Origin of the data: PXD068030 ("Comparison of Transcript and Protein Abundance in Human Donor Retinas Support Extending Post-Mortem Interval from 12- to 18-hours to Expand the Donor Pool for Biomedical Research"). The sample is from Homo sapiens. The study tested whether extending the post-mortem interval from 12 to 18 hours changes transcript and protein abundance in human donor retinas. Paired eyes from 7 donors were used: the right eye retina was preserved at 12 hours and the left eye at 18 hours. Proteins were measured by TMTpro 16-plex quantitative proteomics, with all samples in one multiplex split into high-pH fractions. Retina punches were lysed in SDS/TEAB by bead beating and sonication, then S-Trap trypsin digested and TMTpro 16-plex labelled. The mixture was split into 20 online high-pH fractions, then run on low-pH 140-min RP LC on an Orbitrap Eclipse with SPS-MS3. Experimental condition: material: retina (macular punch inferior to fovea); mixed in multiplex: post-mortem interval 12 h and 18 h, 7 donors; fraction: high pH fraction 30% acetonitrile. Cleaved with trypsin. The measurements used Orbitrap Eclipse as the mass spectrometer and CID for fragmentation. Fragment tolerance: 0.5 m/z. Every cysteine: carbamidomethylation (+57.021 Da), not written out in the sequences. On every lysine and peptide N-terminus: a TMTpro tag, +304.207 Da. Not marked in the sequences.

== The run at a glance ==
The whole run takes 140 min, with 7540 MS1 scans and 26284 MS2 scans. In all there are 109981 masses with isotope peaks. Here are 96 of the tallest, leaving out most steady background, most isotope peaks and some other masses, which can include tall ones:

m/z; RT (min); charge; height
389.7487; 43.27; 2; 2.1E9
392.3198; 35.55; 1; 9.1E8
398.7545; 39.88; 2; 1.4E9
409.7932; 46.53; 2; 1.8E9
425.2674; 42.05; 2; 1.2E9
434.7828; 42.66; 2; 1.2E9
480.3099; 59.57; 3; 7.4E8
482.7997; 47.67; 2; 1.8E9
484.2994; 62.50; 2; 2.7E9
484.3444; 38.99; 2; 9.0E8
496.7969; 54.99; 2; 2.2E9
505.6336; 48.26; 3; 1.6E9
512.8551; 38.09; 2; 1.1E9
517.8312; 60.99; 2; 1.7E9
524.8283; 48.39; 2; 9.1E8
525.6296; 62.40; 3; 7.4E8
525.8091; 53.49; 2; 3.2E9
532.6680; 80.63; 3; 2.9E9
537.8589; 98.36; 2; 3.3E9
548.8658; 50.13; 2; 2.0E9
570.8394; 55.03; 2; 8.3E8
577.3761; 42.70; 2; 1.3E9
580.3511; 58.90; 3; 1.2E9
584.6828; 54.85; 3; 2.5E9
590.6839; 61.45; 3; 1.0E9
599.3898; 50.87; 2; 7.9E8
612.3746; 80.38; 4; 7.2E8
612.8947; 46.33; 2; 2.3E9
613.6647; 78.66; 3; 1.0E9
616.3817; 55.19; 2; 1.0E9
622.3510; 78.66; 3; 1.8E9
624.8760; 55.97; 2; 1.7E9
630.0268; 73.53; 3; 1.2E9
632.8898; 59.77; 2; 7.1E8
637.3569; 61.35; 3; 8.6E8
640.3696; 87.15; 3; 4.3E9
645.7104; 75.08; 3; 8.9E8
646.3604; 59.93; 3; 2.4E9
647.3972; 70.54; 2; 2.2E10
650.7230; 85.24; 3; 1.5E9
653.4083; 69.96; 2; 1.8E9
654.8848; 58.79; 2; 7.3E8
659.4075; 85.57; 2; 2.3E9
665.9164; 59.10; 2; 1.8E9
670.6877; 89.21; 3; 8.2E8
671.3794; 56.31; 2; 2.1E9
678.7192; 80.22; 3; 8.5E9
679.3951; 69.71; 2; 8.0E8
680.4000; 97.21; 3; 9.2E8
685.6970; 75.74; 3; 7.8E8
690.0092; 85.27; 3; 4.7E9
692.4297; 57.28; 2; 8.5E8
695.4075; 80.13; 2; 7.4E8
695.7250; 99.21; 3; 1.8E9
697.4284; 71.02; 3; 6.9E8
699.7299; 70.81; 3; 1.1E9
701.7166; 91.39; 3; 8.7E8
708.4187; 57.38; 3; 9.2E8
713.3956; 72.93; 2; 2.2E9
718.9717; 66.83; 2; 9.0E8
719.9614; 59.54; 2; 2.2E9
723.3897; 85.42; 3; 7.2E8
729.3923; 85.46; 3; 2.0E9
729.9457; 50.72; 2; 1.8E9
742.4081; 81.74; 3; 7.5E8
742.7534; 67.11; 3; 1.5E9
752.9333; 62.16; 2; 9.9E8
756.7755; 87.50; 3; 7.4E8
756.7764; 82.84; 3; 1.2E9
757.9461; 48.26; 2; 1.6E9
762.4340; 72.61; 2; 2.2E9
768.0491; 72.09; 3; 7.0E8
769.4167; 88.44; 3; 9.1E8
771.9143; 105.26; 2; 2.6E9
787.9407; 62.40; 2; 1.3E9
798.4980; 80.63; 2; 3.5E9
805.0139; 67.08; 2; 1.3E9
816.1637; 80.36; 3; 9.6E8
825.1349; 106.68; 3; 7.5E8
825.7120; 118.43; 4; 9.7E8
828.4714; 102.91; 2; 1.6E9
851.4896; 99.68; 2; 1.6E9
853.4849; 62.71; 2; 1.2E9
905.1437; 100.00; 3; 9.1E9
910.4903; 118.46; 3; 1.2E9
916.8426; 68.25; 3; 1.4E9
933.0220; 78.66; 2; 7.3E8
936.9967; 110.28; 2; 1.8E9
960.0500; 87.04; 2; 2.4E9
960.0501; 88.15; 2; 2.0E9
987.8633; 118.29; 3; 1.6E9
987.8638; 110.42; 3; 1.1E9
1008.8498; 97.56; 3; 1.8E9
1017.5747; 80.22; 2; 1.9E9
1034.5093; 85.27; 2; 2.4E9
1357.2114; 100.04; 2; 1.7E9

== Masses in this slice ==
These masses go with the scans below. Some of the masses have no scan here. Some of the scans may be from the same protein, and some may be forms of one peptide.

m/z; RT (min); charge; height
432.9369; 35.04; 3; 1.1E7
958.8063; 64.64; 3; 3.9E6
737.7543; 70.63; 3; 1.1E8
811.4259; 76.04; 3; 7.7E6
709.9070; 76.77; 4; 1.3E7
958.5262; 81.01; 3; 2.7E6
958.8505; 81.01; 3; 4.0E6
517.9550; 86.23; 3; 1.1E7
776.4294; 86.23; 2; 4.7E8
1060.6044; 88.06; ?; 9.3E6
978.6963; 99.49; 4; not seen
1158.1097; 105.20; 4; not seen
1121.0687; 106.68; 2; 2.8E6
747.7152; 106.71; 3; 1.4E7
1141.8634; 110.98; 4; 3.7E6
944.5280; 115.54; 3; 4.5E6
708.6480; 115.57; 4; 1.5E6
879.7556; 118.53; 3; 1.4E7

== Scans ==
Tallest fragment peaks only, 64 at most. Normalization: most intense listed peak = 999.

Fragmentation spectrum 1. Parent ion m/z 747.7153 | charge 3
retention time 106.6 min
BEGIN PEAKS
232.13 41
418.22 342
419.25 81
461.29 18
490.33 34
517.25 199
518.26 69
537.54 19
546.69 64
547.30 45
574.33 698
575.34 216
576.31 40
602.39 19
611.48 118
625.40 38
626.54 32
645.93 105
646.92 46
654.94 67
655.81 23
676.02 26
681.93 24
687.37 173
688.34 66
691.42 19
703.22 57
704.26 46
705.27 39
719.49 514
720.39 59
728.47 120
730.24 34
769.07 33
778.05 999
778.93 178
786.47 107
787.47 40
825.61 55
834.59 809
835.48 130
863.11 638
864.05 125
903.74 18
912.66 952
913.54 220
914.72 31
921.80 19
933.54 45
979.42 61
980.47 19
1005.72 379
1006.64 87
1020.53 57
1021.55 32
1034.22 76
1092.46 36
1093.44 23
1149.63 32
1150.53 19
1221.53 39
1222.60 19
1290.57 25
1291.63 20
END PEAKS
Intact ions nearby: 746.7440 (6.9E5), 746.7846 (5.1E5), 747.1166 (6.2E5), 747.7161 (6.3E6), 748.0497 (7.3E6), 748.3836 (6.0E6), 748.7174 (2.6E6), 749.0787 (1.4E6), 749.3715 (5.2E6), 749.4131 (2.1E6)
Annotation: 232.13 [y2] | 418.22 [y3] | 419.25 [y3+i] | 461.29 [b2] | 517.25 [y4] | 518.26 [y4+i] | 547.30 [a3] | 574.33 [y5] | 611.48 [b8²⁺] | 645.93 [b9-H2O²⁺] | 654.94 [b9²⁺] | 687.37 [y6] | 688.34 [y6+i] | 719.49 [b10-H2O²⁺] | 728.47 [b10²⁺] | 778.05 [b11²⁺] | 786.47 [y7] | 787.47 [y7+i] | 834.59 [b12²⁺] | 863.11 [b13²⁺] | 912.66 [b14²⁺] | 933.54 [y8] | 979.42 [b6] | 980.47 [b6+i] | 1005.72 [b15²⁺] | 1020.53 [y9] | 1021.55 [y9+i] | 1034.22 [b16²⁺] | 1092.46 [b7] | 1093.44 [b7+i] | 1149.63 [y10] | 1150.53 [y10+i] | 1221.53 [b8] | 1222.60 [b8+i] | 1290.57 [b9-H2O]
Possible identities: {"GVNECDIESFVLGVWGR": 0.99}

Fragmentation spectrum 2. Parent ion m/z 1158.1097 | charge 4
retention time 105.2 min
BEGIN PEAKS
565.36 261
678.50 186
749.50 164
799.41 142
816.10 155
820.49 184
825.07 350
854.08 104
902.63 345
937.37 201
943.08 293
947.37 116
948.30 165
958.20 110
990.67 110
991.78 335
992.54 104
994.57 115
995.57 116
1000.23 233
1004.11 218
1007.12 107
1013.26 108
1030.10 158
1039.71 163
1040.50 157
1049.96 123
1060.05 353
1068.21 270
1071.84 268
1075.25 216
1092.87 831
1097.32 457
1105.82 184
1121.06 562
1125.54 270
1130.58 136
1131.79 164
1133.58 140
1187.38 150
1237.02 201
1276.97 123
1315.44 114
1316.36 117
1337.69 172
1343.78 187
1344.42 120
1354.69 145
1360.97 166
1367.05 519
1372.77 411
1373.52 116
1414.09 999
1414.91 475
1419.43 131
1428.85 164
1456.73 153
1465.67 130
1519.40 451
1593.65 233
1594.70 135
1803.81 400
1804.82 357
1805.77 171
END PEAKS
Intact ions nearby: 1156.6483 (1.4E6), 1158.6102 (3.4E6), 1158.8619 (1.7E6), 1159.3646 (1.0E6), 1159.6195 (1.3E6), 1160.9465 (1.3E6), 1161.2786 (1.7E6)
Annotation: 565.36 [y2] | 678.50 [y3] | 749.50 [y4] | 820.49 [y5 or b5] | 902.63 [b14²⁺] | 948.30 [b6] | 990.67 [y7] | 1414.09 [y25²⁺] | 1465.67 [b11] | 1593.65 [b12] | 1594.70 [b12+i] | 1803.81 [b14] | 1804.82 [b14+i]
Possible identities: {"ASQTQQEDSGEQPLPPTSNQDLGEASLQATLLGLAALNK": 0.90}

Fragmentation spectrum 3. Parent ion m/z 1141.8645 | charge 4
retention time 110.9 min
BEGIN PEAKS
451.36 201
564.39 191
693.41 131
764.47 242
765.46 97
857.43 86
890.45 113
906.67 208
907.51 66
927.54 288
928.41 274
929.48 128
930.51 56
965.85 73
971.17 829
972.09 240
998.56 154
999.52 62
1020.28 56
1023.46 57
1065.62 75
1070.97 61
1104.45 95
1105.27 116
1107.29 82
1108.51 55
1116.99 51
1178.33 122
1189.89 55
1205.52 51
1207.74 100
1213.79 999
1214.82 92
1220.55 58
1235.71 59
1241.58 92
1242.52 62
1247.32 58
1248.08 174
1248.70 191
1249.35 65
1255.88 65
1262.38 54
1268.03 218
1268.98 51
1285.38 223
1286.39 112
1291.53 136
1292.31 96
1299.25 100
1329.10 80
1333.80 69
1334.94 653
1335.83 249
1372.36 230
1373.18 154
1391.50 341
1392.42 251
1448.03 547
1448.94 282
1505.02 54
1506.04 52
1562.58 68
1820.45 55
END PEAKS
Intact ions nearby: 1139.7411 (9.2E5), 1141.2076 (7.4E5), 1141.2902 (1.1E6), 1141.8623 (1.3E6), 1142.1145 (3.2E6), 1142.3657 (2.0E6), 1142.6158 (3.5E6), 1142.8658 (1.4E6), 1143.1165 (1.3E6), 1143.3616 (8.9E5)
Annotation: 451.36 [y1] | 564.39 [y2] | 693.41 [y3] | 764.47 [y4] | 765.46 [y4+i] | 906.67 [b12²⁺] | 927.54 [y5] | 971.17 [b13²⁺] | 998.56 [y6] | 999.52 [y6+i] | 1104.45 [b16²⁺] | 1178.33 [b17²⁺] | 1205.52 [b9] | 1241.58 [y8] | 1242.52 [y8+i] | 1285.38 [b19²⁺] | 1334.94 [b20²⁺] | 1391.50 [b21²⁺] | 1448.03 [b22²⁺] | 1505.02 [b23²⁺] | 1562.58 [b24²⁺]
Possible identities: {"LAAAQADMESSKEPGLFDVVIINDSLDQAYAELK": 0.99}

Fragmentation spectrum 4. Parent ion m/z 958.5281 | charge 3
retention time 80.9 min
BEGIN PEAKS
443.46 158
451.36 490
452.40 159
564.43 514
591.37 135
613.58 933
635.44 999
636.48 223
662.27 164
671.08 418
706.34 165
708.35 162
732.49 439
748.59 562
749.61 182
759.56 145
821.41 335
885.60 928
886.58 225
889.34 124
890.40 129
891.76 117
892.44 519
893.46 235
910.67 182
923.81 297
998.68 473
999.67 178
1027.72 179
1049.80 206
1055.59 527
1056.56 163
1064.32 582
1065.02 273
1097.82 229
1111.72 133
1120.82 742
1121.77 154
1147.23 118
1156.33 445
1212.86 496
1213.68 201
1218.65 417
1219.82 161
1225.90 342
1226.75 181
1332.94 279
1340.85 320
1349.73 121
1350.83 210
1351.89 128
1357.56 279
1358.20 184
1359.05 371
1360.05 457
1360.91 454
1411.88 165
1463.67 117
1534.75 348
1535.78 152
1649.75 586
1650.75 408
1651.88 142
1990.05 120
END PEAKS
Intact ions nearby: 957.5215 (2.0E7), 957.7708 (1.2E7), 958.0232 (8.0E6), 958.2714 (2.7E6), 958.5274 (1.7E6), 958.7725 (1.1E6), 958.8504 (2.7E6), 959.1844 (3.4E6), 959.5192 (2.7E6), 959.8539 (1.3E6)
Annotation: 443.46 [y5²⁺] | 451.36 [y1] | 452.40 [y1+i] | 564.43 [y2] | 613.58 [y9²⁺] | 635.44 [y3] | 636.48 [y3+i] | 706.34 [y11²⁺] | 708.35 [b4] | 732.49 [b10²⁺] | 748.59 [y4] | 749.61 [y4+i] | 821.41 [b5] | 885.60 [y5] | 886.58 [y5+i] | 889.34 [b14²⁺] | 892.44 [b6] | 893.46 [b6+i] | 998.68 [y6] | 999.67 [y6+i] | 1055.59 [b7] | 1056.56 [b7+i] | 1097.82 [y7] | 1218.65 [b8] | 1219.82 [b8+i] | 1225.90 [y9] | 1226.75 [y9+i] | 1463.67 [b10] | 1534.75 [b11] | 1535.78 [b11+i]
Possible identities: {"DSNSLAYYNMANGAVIHLALK": 0.90}

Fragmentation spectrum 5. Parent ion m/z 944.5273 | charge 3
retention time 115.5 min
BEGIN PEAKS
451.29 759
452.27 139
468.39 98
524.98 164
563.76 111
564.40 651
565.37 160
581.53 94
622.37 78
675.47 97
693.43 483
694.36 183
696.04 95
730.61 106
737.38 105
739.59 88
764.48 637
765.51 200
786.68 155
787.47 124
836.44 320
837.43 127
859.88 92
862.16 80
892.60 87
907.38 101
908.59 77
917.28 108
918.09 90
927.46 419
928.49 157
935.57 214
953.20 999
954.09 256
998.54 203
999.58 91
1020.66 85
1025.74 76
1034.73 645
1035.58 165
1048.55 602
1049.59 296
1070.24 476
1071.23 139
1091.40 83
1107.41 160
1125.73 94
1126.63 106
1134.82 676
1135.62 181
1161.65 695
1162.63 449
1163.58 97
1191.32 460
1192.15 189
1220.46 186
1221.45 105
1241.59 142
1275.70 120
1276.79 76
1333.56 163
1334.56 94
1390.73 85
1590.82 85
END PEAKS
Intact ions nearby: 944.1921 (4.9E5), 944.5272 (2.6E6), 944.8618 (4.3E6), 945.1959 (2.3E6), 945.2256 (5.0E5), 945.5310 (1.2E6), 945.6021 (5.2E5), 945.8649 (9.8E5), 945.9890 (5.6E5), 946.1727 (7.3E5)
Compared with scan 3, this peptide measures about 1732.87 Da lighter. Shared peaks include scan 3's y1, y2, y3, y4, y5, y6 and y8. Shifted by that mass, divided by the ion's charge: that scan's b20²⁺ to 468.39 (b6²⁺ here), b21²⁺ to 524.98 (b7²⁺ here), b22²⁺ to 581.53 (b8²⁺ here), b24²⁺ to 696.04 (b10²⁺ here).
Annotation: 451.29 [y1] | 452.27 [y1+i] | 468.39 [b6²⁺] | 524.98 [b7²⁺] | 563.76 [y7²⁺] | 564.40 [y2] | 565.37 [y2+i] | 581.53 [b8²⁺] | 622.37 [b3] | 675.47 [y3-H2O] | 693.43 [y3] | 694.36 [y3+i] | 696.04 [b10²⁺] | 730.61 [b11-H2O²⁺] | 737.38 [b4] | 739.59 [b11²⁺] | 764.48 [y4] | 765.51 [y4+i] | 836.44 [b5] | 837.43 [b5+i] | 892.60 [y13²⁺] | 927.46 [y5] | 928.49 [y5+i] | 935.57 [b6] | 953.20 [b15²⁺] | 998.54 [y6] | 999.58 [y6+i] | 1020.66 [a7] | 1025.74 [b16-H2O²⁺] | 1034.73 [b16²⁺] | 1048.55 [b7 or y16²⁺] | 1070.24 [b17²⁺] | 1125.73 [b18-H2O²⁺] | 1126.63 [y7] | 1134.82 [b18²⁺] | 1161.65 [b8] | 1162.63 [b8+i] | 1191.32 [b19²⁺] | 1241.59 [y8] | 1275.70 [b9] | 1276.79 [b9+i] | 1390.73 [b10] | 1590.82 [b12]
Possible identities: {"GLFDVVIINDSLDQAYAELK": 0.99}

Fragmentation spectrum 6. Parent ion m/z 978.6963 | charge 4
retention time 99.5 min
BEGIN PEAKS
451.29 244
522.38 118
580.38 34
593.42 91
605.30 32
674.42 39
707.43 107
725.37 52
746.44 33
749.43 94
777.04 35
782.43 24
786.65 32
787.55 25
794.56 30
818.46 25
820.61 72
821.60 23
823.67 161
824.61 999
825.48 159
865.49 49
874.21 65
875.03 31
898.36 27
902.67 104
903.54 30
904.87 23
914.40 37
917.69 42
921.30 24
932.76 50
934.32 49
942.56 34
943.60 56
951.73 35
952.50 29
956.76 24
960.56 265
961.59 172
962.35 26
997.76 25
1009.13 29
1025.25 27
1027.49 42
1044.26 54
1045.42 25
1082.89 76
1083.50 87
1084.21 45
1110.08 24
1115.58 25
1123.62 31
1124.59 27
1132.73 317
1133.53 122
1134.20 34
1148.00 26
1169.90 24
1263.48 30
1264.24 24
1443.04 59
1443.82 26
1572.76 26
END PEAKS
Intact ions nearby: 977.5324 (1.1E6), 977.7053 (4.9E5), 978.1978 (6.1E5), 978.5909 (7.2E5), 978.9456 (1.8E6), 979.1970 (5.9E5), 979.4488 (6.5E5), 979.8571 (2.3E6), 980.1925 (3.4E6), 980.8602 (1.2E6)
Annotation: 707.43 [b4] | 824.61 [y15²⁺] | 874.21 [y16²⁺] | 902.67 [y17²⁺] | 1027.49 [b6] | 1132.73 [b16²⁺] | 1572.76 [b10]
Possible identities: {"TVSDCCPDFWDFCLGVPPPFPPIQGCMHGGR at M+1": 0.90}

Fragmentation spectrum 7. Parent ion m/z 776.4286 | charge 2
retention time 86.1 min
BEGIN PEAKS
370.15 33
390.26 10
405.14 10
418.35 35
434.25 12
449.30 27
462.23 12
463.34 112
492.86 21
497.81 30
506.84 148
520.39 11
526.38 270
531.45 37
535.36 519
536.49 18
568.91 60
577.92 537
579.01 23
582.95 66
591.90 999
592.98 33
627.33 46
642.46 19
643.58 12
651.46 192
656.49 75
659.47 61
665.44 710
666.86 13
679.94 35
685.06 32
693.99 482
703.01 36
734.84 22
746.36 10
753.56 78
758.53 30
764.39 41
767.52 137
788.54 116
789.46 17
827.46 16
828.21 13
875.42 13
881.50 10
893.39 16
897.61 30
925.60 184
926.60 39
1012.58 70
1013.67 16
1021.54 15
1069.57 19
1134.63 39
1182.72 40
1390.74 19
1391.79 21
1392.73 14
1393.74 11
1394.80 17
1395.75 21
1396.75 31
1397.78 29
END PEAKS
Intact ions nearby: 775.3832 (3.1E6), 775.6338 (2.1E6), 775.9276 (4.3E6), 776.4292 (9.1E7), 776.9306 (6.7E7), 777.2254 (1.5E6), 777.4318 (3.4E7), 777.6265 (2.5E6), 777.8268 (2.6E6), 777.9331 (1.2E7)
Annotation: 370.15 [y3] | 418.35 [b1] | 463.34 [b5²⁺] | 506.84 [b6²⁺] | 526.38 [b7-H2O²⁺] | 531.45 [b2] | 535.36 [b7²⁺] | 591.90 [b8²⁺] | 627.33 [y6] | 642.46 [b3-NH3] | 659.47 [b3] | 665.44 [b9²⁺] | 693.99 [b10²⁺] | 764.39 [y7] | 767.52 [prec-H2O²⁺] | 788.54 [b4] | 789.46 [b4+i] | 897.61 [a5] | 925.60 [b5] | 926.60 [b5+i] | 1012.58 [b6] | 1013.67 [b6+i] | 1134.63 [y10] | 1182.72 [b8]
Possible identities: {"LLQEHSGIFGF": 0.99}

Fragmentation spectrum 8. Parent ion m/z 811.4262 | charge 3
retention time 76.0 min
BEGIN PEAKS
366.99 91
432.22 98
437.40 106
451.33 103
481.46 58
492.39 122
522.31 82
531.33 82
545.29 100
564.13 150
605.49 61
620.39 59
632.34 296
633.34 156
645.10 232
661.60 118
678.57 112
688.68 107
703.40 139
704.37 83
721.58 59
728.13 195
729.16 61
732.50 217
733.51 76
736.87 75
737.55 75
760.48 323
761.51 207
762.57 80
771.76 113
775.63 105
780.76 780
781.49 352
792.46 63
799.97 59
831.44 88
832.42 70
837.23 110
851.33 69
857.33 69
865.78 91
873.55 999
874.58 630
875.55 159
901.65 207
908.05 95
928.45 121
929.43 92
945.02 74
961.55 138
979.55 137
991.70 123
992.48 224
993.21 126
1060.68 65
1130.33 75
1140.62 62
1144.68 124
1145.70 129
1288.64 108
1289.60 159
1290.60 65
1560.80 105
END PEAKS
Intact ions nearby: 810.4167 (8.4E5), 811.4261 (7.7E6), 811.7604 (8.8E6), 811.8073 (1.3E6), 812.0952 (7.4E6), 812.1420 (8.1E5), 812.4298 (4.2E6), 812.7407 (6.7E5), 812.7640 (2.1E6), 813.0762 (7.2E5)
Annotation: 432.22 [y3] | 437.40 [b5²⁺] | 545.29 [y4] | 632.34 [y5] | 633.34 [y5+i] | 645.10 [y12²⁺] | 688.68 [y13²⁺] | 703.40 [y6] | 704.37 [y6+i] | 721.58 [b11²⁺] | 760.48 [b4] | 761.51 [b4+i] | 780.76 [y15²⁺] | 792.46 [b12-H2O²⁺] | 831.44 [y8] | 837.23 [y16²⁺] | 865.78 [b14²⁺] | 873.55 [b5] | 874.58 [b5+i] | 1144.68 [b8] | 1288.64 [y12]
Possible identities: {"VWAVLPSSPEACGAASLQER": 0.99}

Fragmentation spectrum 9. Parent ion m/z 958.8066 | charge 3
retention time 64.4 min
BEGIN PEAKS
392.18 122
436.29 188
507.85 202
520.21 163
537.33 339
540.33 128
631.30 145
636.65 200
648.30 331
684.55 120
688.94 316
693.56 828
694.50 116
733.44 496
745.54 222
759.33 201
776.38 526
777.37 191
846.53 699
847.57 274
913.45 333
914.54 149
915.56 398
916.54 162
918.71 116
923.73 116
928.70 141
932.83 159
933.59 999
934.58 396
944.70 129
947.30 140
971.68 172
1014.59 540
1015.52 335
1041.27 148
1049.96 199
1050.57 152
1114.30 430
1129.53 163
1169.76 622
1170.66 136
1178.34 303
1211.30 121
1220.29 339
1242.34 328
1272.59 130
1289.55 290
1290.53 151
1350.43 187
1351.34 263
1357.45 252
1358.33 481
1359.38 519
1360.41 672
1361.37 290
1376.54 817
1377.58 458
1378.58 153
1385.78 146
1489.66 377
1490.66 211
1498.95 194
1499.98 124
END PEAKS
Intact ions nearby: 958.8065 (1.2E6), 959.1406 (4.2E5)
Annotation: 392.18 [y3] | 436.29 [b1] | 507.85 [y8²⁺] | 520.21 [y4] | 537.33 [b2] | 631.30 [y5-NH3] | 648.30 [y5] | 688.94 [y11²⁺] | 733.44 [b4] | 745.54 [y12²⁺] | 759.33 [y6-NH3] | 776.38 [y6] | 777.37 [y6+i] | 846.53 [b5] | 847.57 [b5+i] | 913.45 [y7] | 914.54 [y7+i] | 915.56 [b6-H2O] | 916.54 [b6-H2O+i] | 933.59 [b6] | 934.58 [b6+i] | 971.68 [y16²⁺] | 1014.59 [y8] | 1015.52 [y8+i] | 1041.27 [b16-H2O²⁺] | 1049.96 [b16²⁺] | 1114.30 [b17²⁺] | 1129.53 [y9] | 1169.76 [y20²⁺] | 1178.34 [b18²⁺] | 1211.30 [y21-H2O²⁺] | 1220.29 [y21²⁺] | 1242.34 [b19²⁺] | 1272.59 [b9 or y10-NH3] | 1289.55 [y10] | 1290.53 [y10+i] | 1376.54 [y11] | 1377.58 [y11+i] | 1385.78 [b10] | 1489.66 [y12] | 1490.66 [y12+i] | 1498.95 [b11] | 1499.98 [b11+i]
Possible identities: {"MTPVLSPQNLLSCDTHQQQGCR": 0.99}

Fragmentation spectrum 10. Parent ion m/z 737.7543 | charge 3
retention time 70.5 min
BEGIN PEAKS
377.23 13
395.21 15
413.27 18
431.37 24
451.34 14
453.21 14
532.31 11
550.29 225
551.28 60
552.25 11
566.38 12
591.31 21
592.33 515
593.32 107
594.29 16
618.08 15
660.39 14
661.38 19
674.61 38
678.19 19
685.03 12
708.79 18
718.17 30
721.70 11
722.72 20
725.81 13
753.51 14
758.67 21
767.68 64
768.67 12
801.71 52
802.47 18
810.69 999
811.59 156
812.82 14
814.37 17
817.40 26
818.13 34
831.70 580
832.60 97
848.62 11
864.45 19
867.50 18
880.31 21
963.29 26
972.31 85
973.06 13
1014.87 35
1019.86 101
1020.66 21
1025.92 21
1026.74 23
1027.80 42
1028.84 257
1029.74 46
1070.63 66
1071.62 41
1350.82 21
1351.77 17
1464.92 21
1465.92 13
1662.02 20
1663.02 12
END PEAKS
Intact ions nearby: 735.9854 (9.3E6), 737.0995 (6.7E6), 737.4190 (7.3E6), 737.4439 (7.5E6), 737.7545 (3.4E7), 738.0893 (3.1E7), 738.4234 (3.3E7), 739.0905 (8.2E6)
Annotation: 431.37 [b5²⁺] | 550.29 [y5] | 551.28 [y5+i] | 592.33 [b3] | 593.32 [b3+i] | 674.61 [b9²⁺] | 718.17 [b10²⁺] | 758.67 [b11-H2O²⁺] | 767.68 [b11²⁺] | 810.69 [y14²⁺] | 831.70 [b12²⁺] | 880.31 [b13²⁺] | 963.29 [b15-H2O²⁺] | 972.31 [b15²⁺] | 1019.86 [b16-H2O²⁺] | 1028.84 [b16²⁺] | 1350.82 [y12] | 1351.77 [y12+i]
Possible identities: {"ATDLRPIYISVQPPSLH": 0.99}

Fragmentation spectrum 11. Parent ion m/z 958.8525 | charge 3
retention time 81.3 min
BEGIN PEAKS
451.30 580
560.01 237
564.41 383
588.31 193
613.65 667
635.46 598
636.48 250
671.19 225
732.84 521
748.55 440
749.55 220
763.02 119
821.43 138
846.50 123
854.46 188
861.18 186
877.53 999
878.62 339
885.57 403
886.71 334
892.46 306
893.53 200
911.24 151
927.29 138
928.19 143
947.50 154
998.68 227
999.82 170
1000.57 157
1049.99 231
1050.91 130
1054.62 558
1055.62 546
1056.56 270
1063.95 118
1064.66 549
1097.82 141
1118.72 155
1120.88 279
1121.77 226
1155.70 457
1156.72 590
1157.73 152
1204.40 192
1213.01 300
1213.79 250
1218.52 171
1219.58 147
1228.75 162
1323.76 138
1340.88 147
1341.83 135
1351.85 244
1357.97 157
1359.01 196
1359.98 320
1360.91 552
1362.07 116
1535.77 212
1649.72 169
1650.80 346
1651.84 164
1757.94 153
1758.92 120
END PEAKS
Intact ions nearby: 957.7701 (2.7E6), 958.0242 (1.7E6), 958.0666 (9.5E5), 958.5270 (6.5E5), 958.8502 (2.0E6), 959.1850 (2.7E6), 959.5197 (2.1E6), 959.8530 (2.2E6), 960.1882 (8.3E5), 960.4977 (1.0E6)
Relative to scan 4, the neutral mass is about 0.97 Da heavier. The peaks in common include that scan's y1, y2, y3, y4, y5, y6, y7 and y9²⁺.
Annotation: 451.30 [y1] | 564.41 [y2] | 613.65 [y9²⁺] | 635.46 [y3] | 636.48 [y3+i] | 671.19 [y10²⁺] | 732.84 [b10²⁺] | 748.55 [y4] | 749.55 [y4+i] | 821.43 [b5] | 885.57 [y5] | 892.46 [b6] | 893.53 [b6+i] | 998.68 [y6] | 999.82 [y6+i] | 1063.95 [b17²⁺] | 1097.82 [y7] | 1118.72 [y18-H2O²⁺] | 1120.88 [b18²⁺] | 1213.01 [b20²⁺] | 1218.52 [b8] | 1219.58 [b8+i] | 1323.76 [y10-NH3] | 1340.88 [y10] | 1341.83 [y10+i] | 1649.72 [b12]
Possible identities: {"DSNSLAYYNMAN[Deamidated]GAVIHLALK": 0.95}

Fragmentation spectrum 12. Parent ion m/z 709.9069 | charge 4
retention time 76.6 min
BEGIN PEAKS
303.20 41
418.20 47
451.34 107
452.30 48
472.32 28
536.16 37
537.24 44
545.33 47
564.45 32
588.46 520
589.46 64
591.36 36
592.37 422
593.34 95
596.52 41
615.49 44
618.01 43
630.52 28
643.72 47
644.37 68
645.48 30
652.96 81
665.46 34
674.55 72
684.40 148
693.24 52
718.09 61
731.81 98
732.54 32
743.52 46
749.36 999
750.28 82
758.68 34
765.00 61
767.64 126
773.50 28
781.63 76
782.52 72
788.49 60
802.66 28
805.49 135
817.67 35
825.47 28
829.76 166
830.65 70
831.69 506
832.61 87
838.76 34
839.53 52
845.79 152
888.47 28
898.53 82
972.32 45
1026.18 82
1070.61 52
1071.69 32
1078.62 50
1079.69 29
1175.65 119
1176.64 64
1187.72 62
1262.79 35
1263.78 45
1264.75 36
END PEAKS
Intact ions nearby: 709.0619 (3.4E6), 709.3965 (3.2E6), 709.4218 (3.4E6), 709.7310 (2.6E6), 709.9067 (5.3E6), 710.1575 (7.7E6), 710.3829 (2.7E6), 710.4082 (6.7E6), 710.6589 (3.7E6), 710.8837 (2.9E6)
Compared with scan 10, the neutral mass is about 625.36 Da heavier. Recurring here: that scan's b3, b11²⁺ and b12²⁺. Moved by the same mass: that scan's y5 to 1175.65 (y10 here).
Annotation: 303.20 [y2] | 545.33 [y4] | 588.46 [y10²⁺] | 592.37 [b3] | 593.34 [b3+i] | 644.37 [y5] | 645.48 [y5+i] | 731.81 [b17³⁺] | 749.36 [y19³⁺] | 767.64 [b11²⁺] | 831.69 [b12²⁺] | 845.79 [b20³⁺] | 1078.62 [y9] | 1079.69 [y9+i] | 1175.65 [y10] | 1176.64 [y10+i]
Possible identities: {"ATDLRPIYISVQPPSLHVLEQR": 0.99}

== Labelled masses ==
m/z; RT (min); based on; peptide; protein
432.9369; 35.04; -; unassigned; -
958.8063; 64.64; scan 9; MTPVLSPQNLLSCDTHQQQGCR; TINAGL1
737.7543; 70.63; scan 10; ATDLRPIYISVQPPSLH; GUK1
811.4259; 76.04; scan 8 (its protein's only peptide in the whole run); VWAVLPSSPEACGAASLQER; IBA57 (rests on one peptide)
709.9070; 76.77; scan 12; ATDLRPIYISVQPPSLHVLEQR; GUK1
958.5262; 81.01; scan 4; DSNSLAYYNMANGAVIHLALK; SF3A1
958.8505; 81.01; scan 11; DSNSLAYYNMAN[Deamidated]GAVIHLALK; SF3A1
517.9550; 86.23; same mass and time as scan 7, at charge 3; LLQEHSGIFGF; GUK1
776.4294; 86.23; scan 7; LLQEHSGIFGF; GUK1
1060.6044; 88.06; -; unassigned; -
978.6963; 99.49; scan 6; TVSDCCPDFWDFCLGVPPPFPPIQGCMHGGR at M+1; TINAGL1
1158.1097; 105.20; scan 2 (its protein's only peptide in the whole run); ASQTQQEDSGEQPLPPTSNQDLGEASLQATLLGLAALNK; GHDC (rests on one peptide)
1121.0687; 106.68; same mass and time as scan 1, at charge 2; GVNECDIESFVLGVWGR; TINAGL1
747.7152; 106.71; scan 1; GVNECDIESFVLGVWGR; TINAGL1
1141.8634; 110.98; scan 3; LAAAQADMESSKEPGLFDVVIINDSLDQAYAELK; GUK1
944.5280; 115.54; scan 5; GLFDVVIINDSLDQAYAELK; GUK1
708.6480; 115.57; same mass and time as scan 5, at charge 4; GLFDVVIINDSLDQAYAELK; GUK1
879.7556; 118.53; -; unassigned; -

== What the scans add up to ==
- Scans 1, 6 and 9: 3 peptides of Tubulointerstitial nephritis antigen-like (TINAGL1, Q9GZM7). These scans cover residues 80-110, 250-271 and 442-458 of its 467 residues.
- Scans 3, 5, 7, 10 and 12: 5 peptides of Guanylate kinase (GUK1, Q16774). These scans cover residues 24-34, 112-133 and 149-182 of its 197 residues.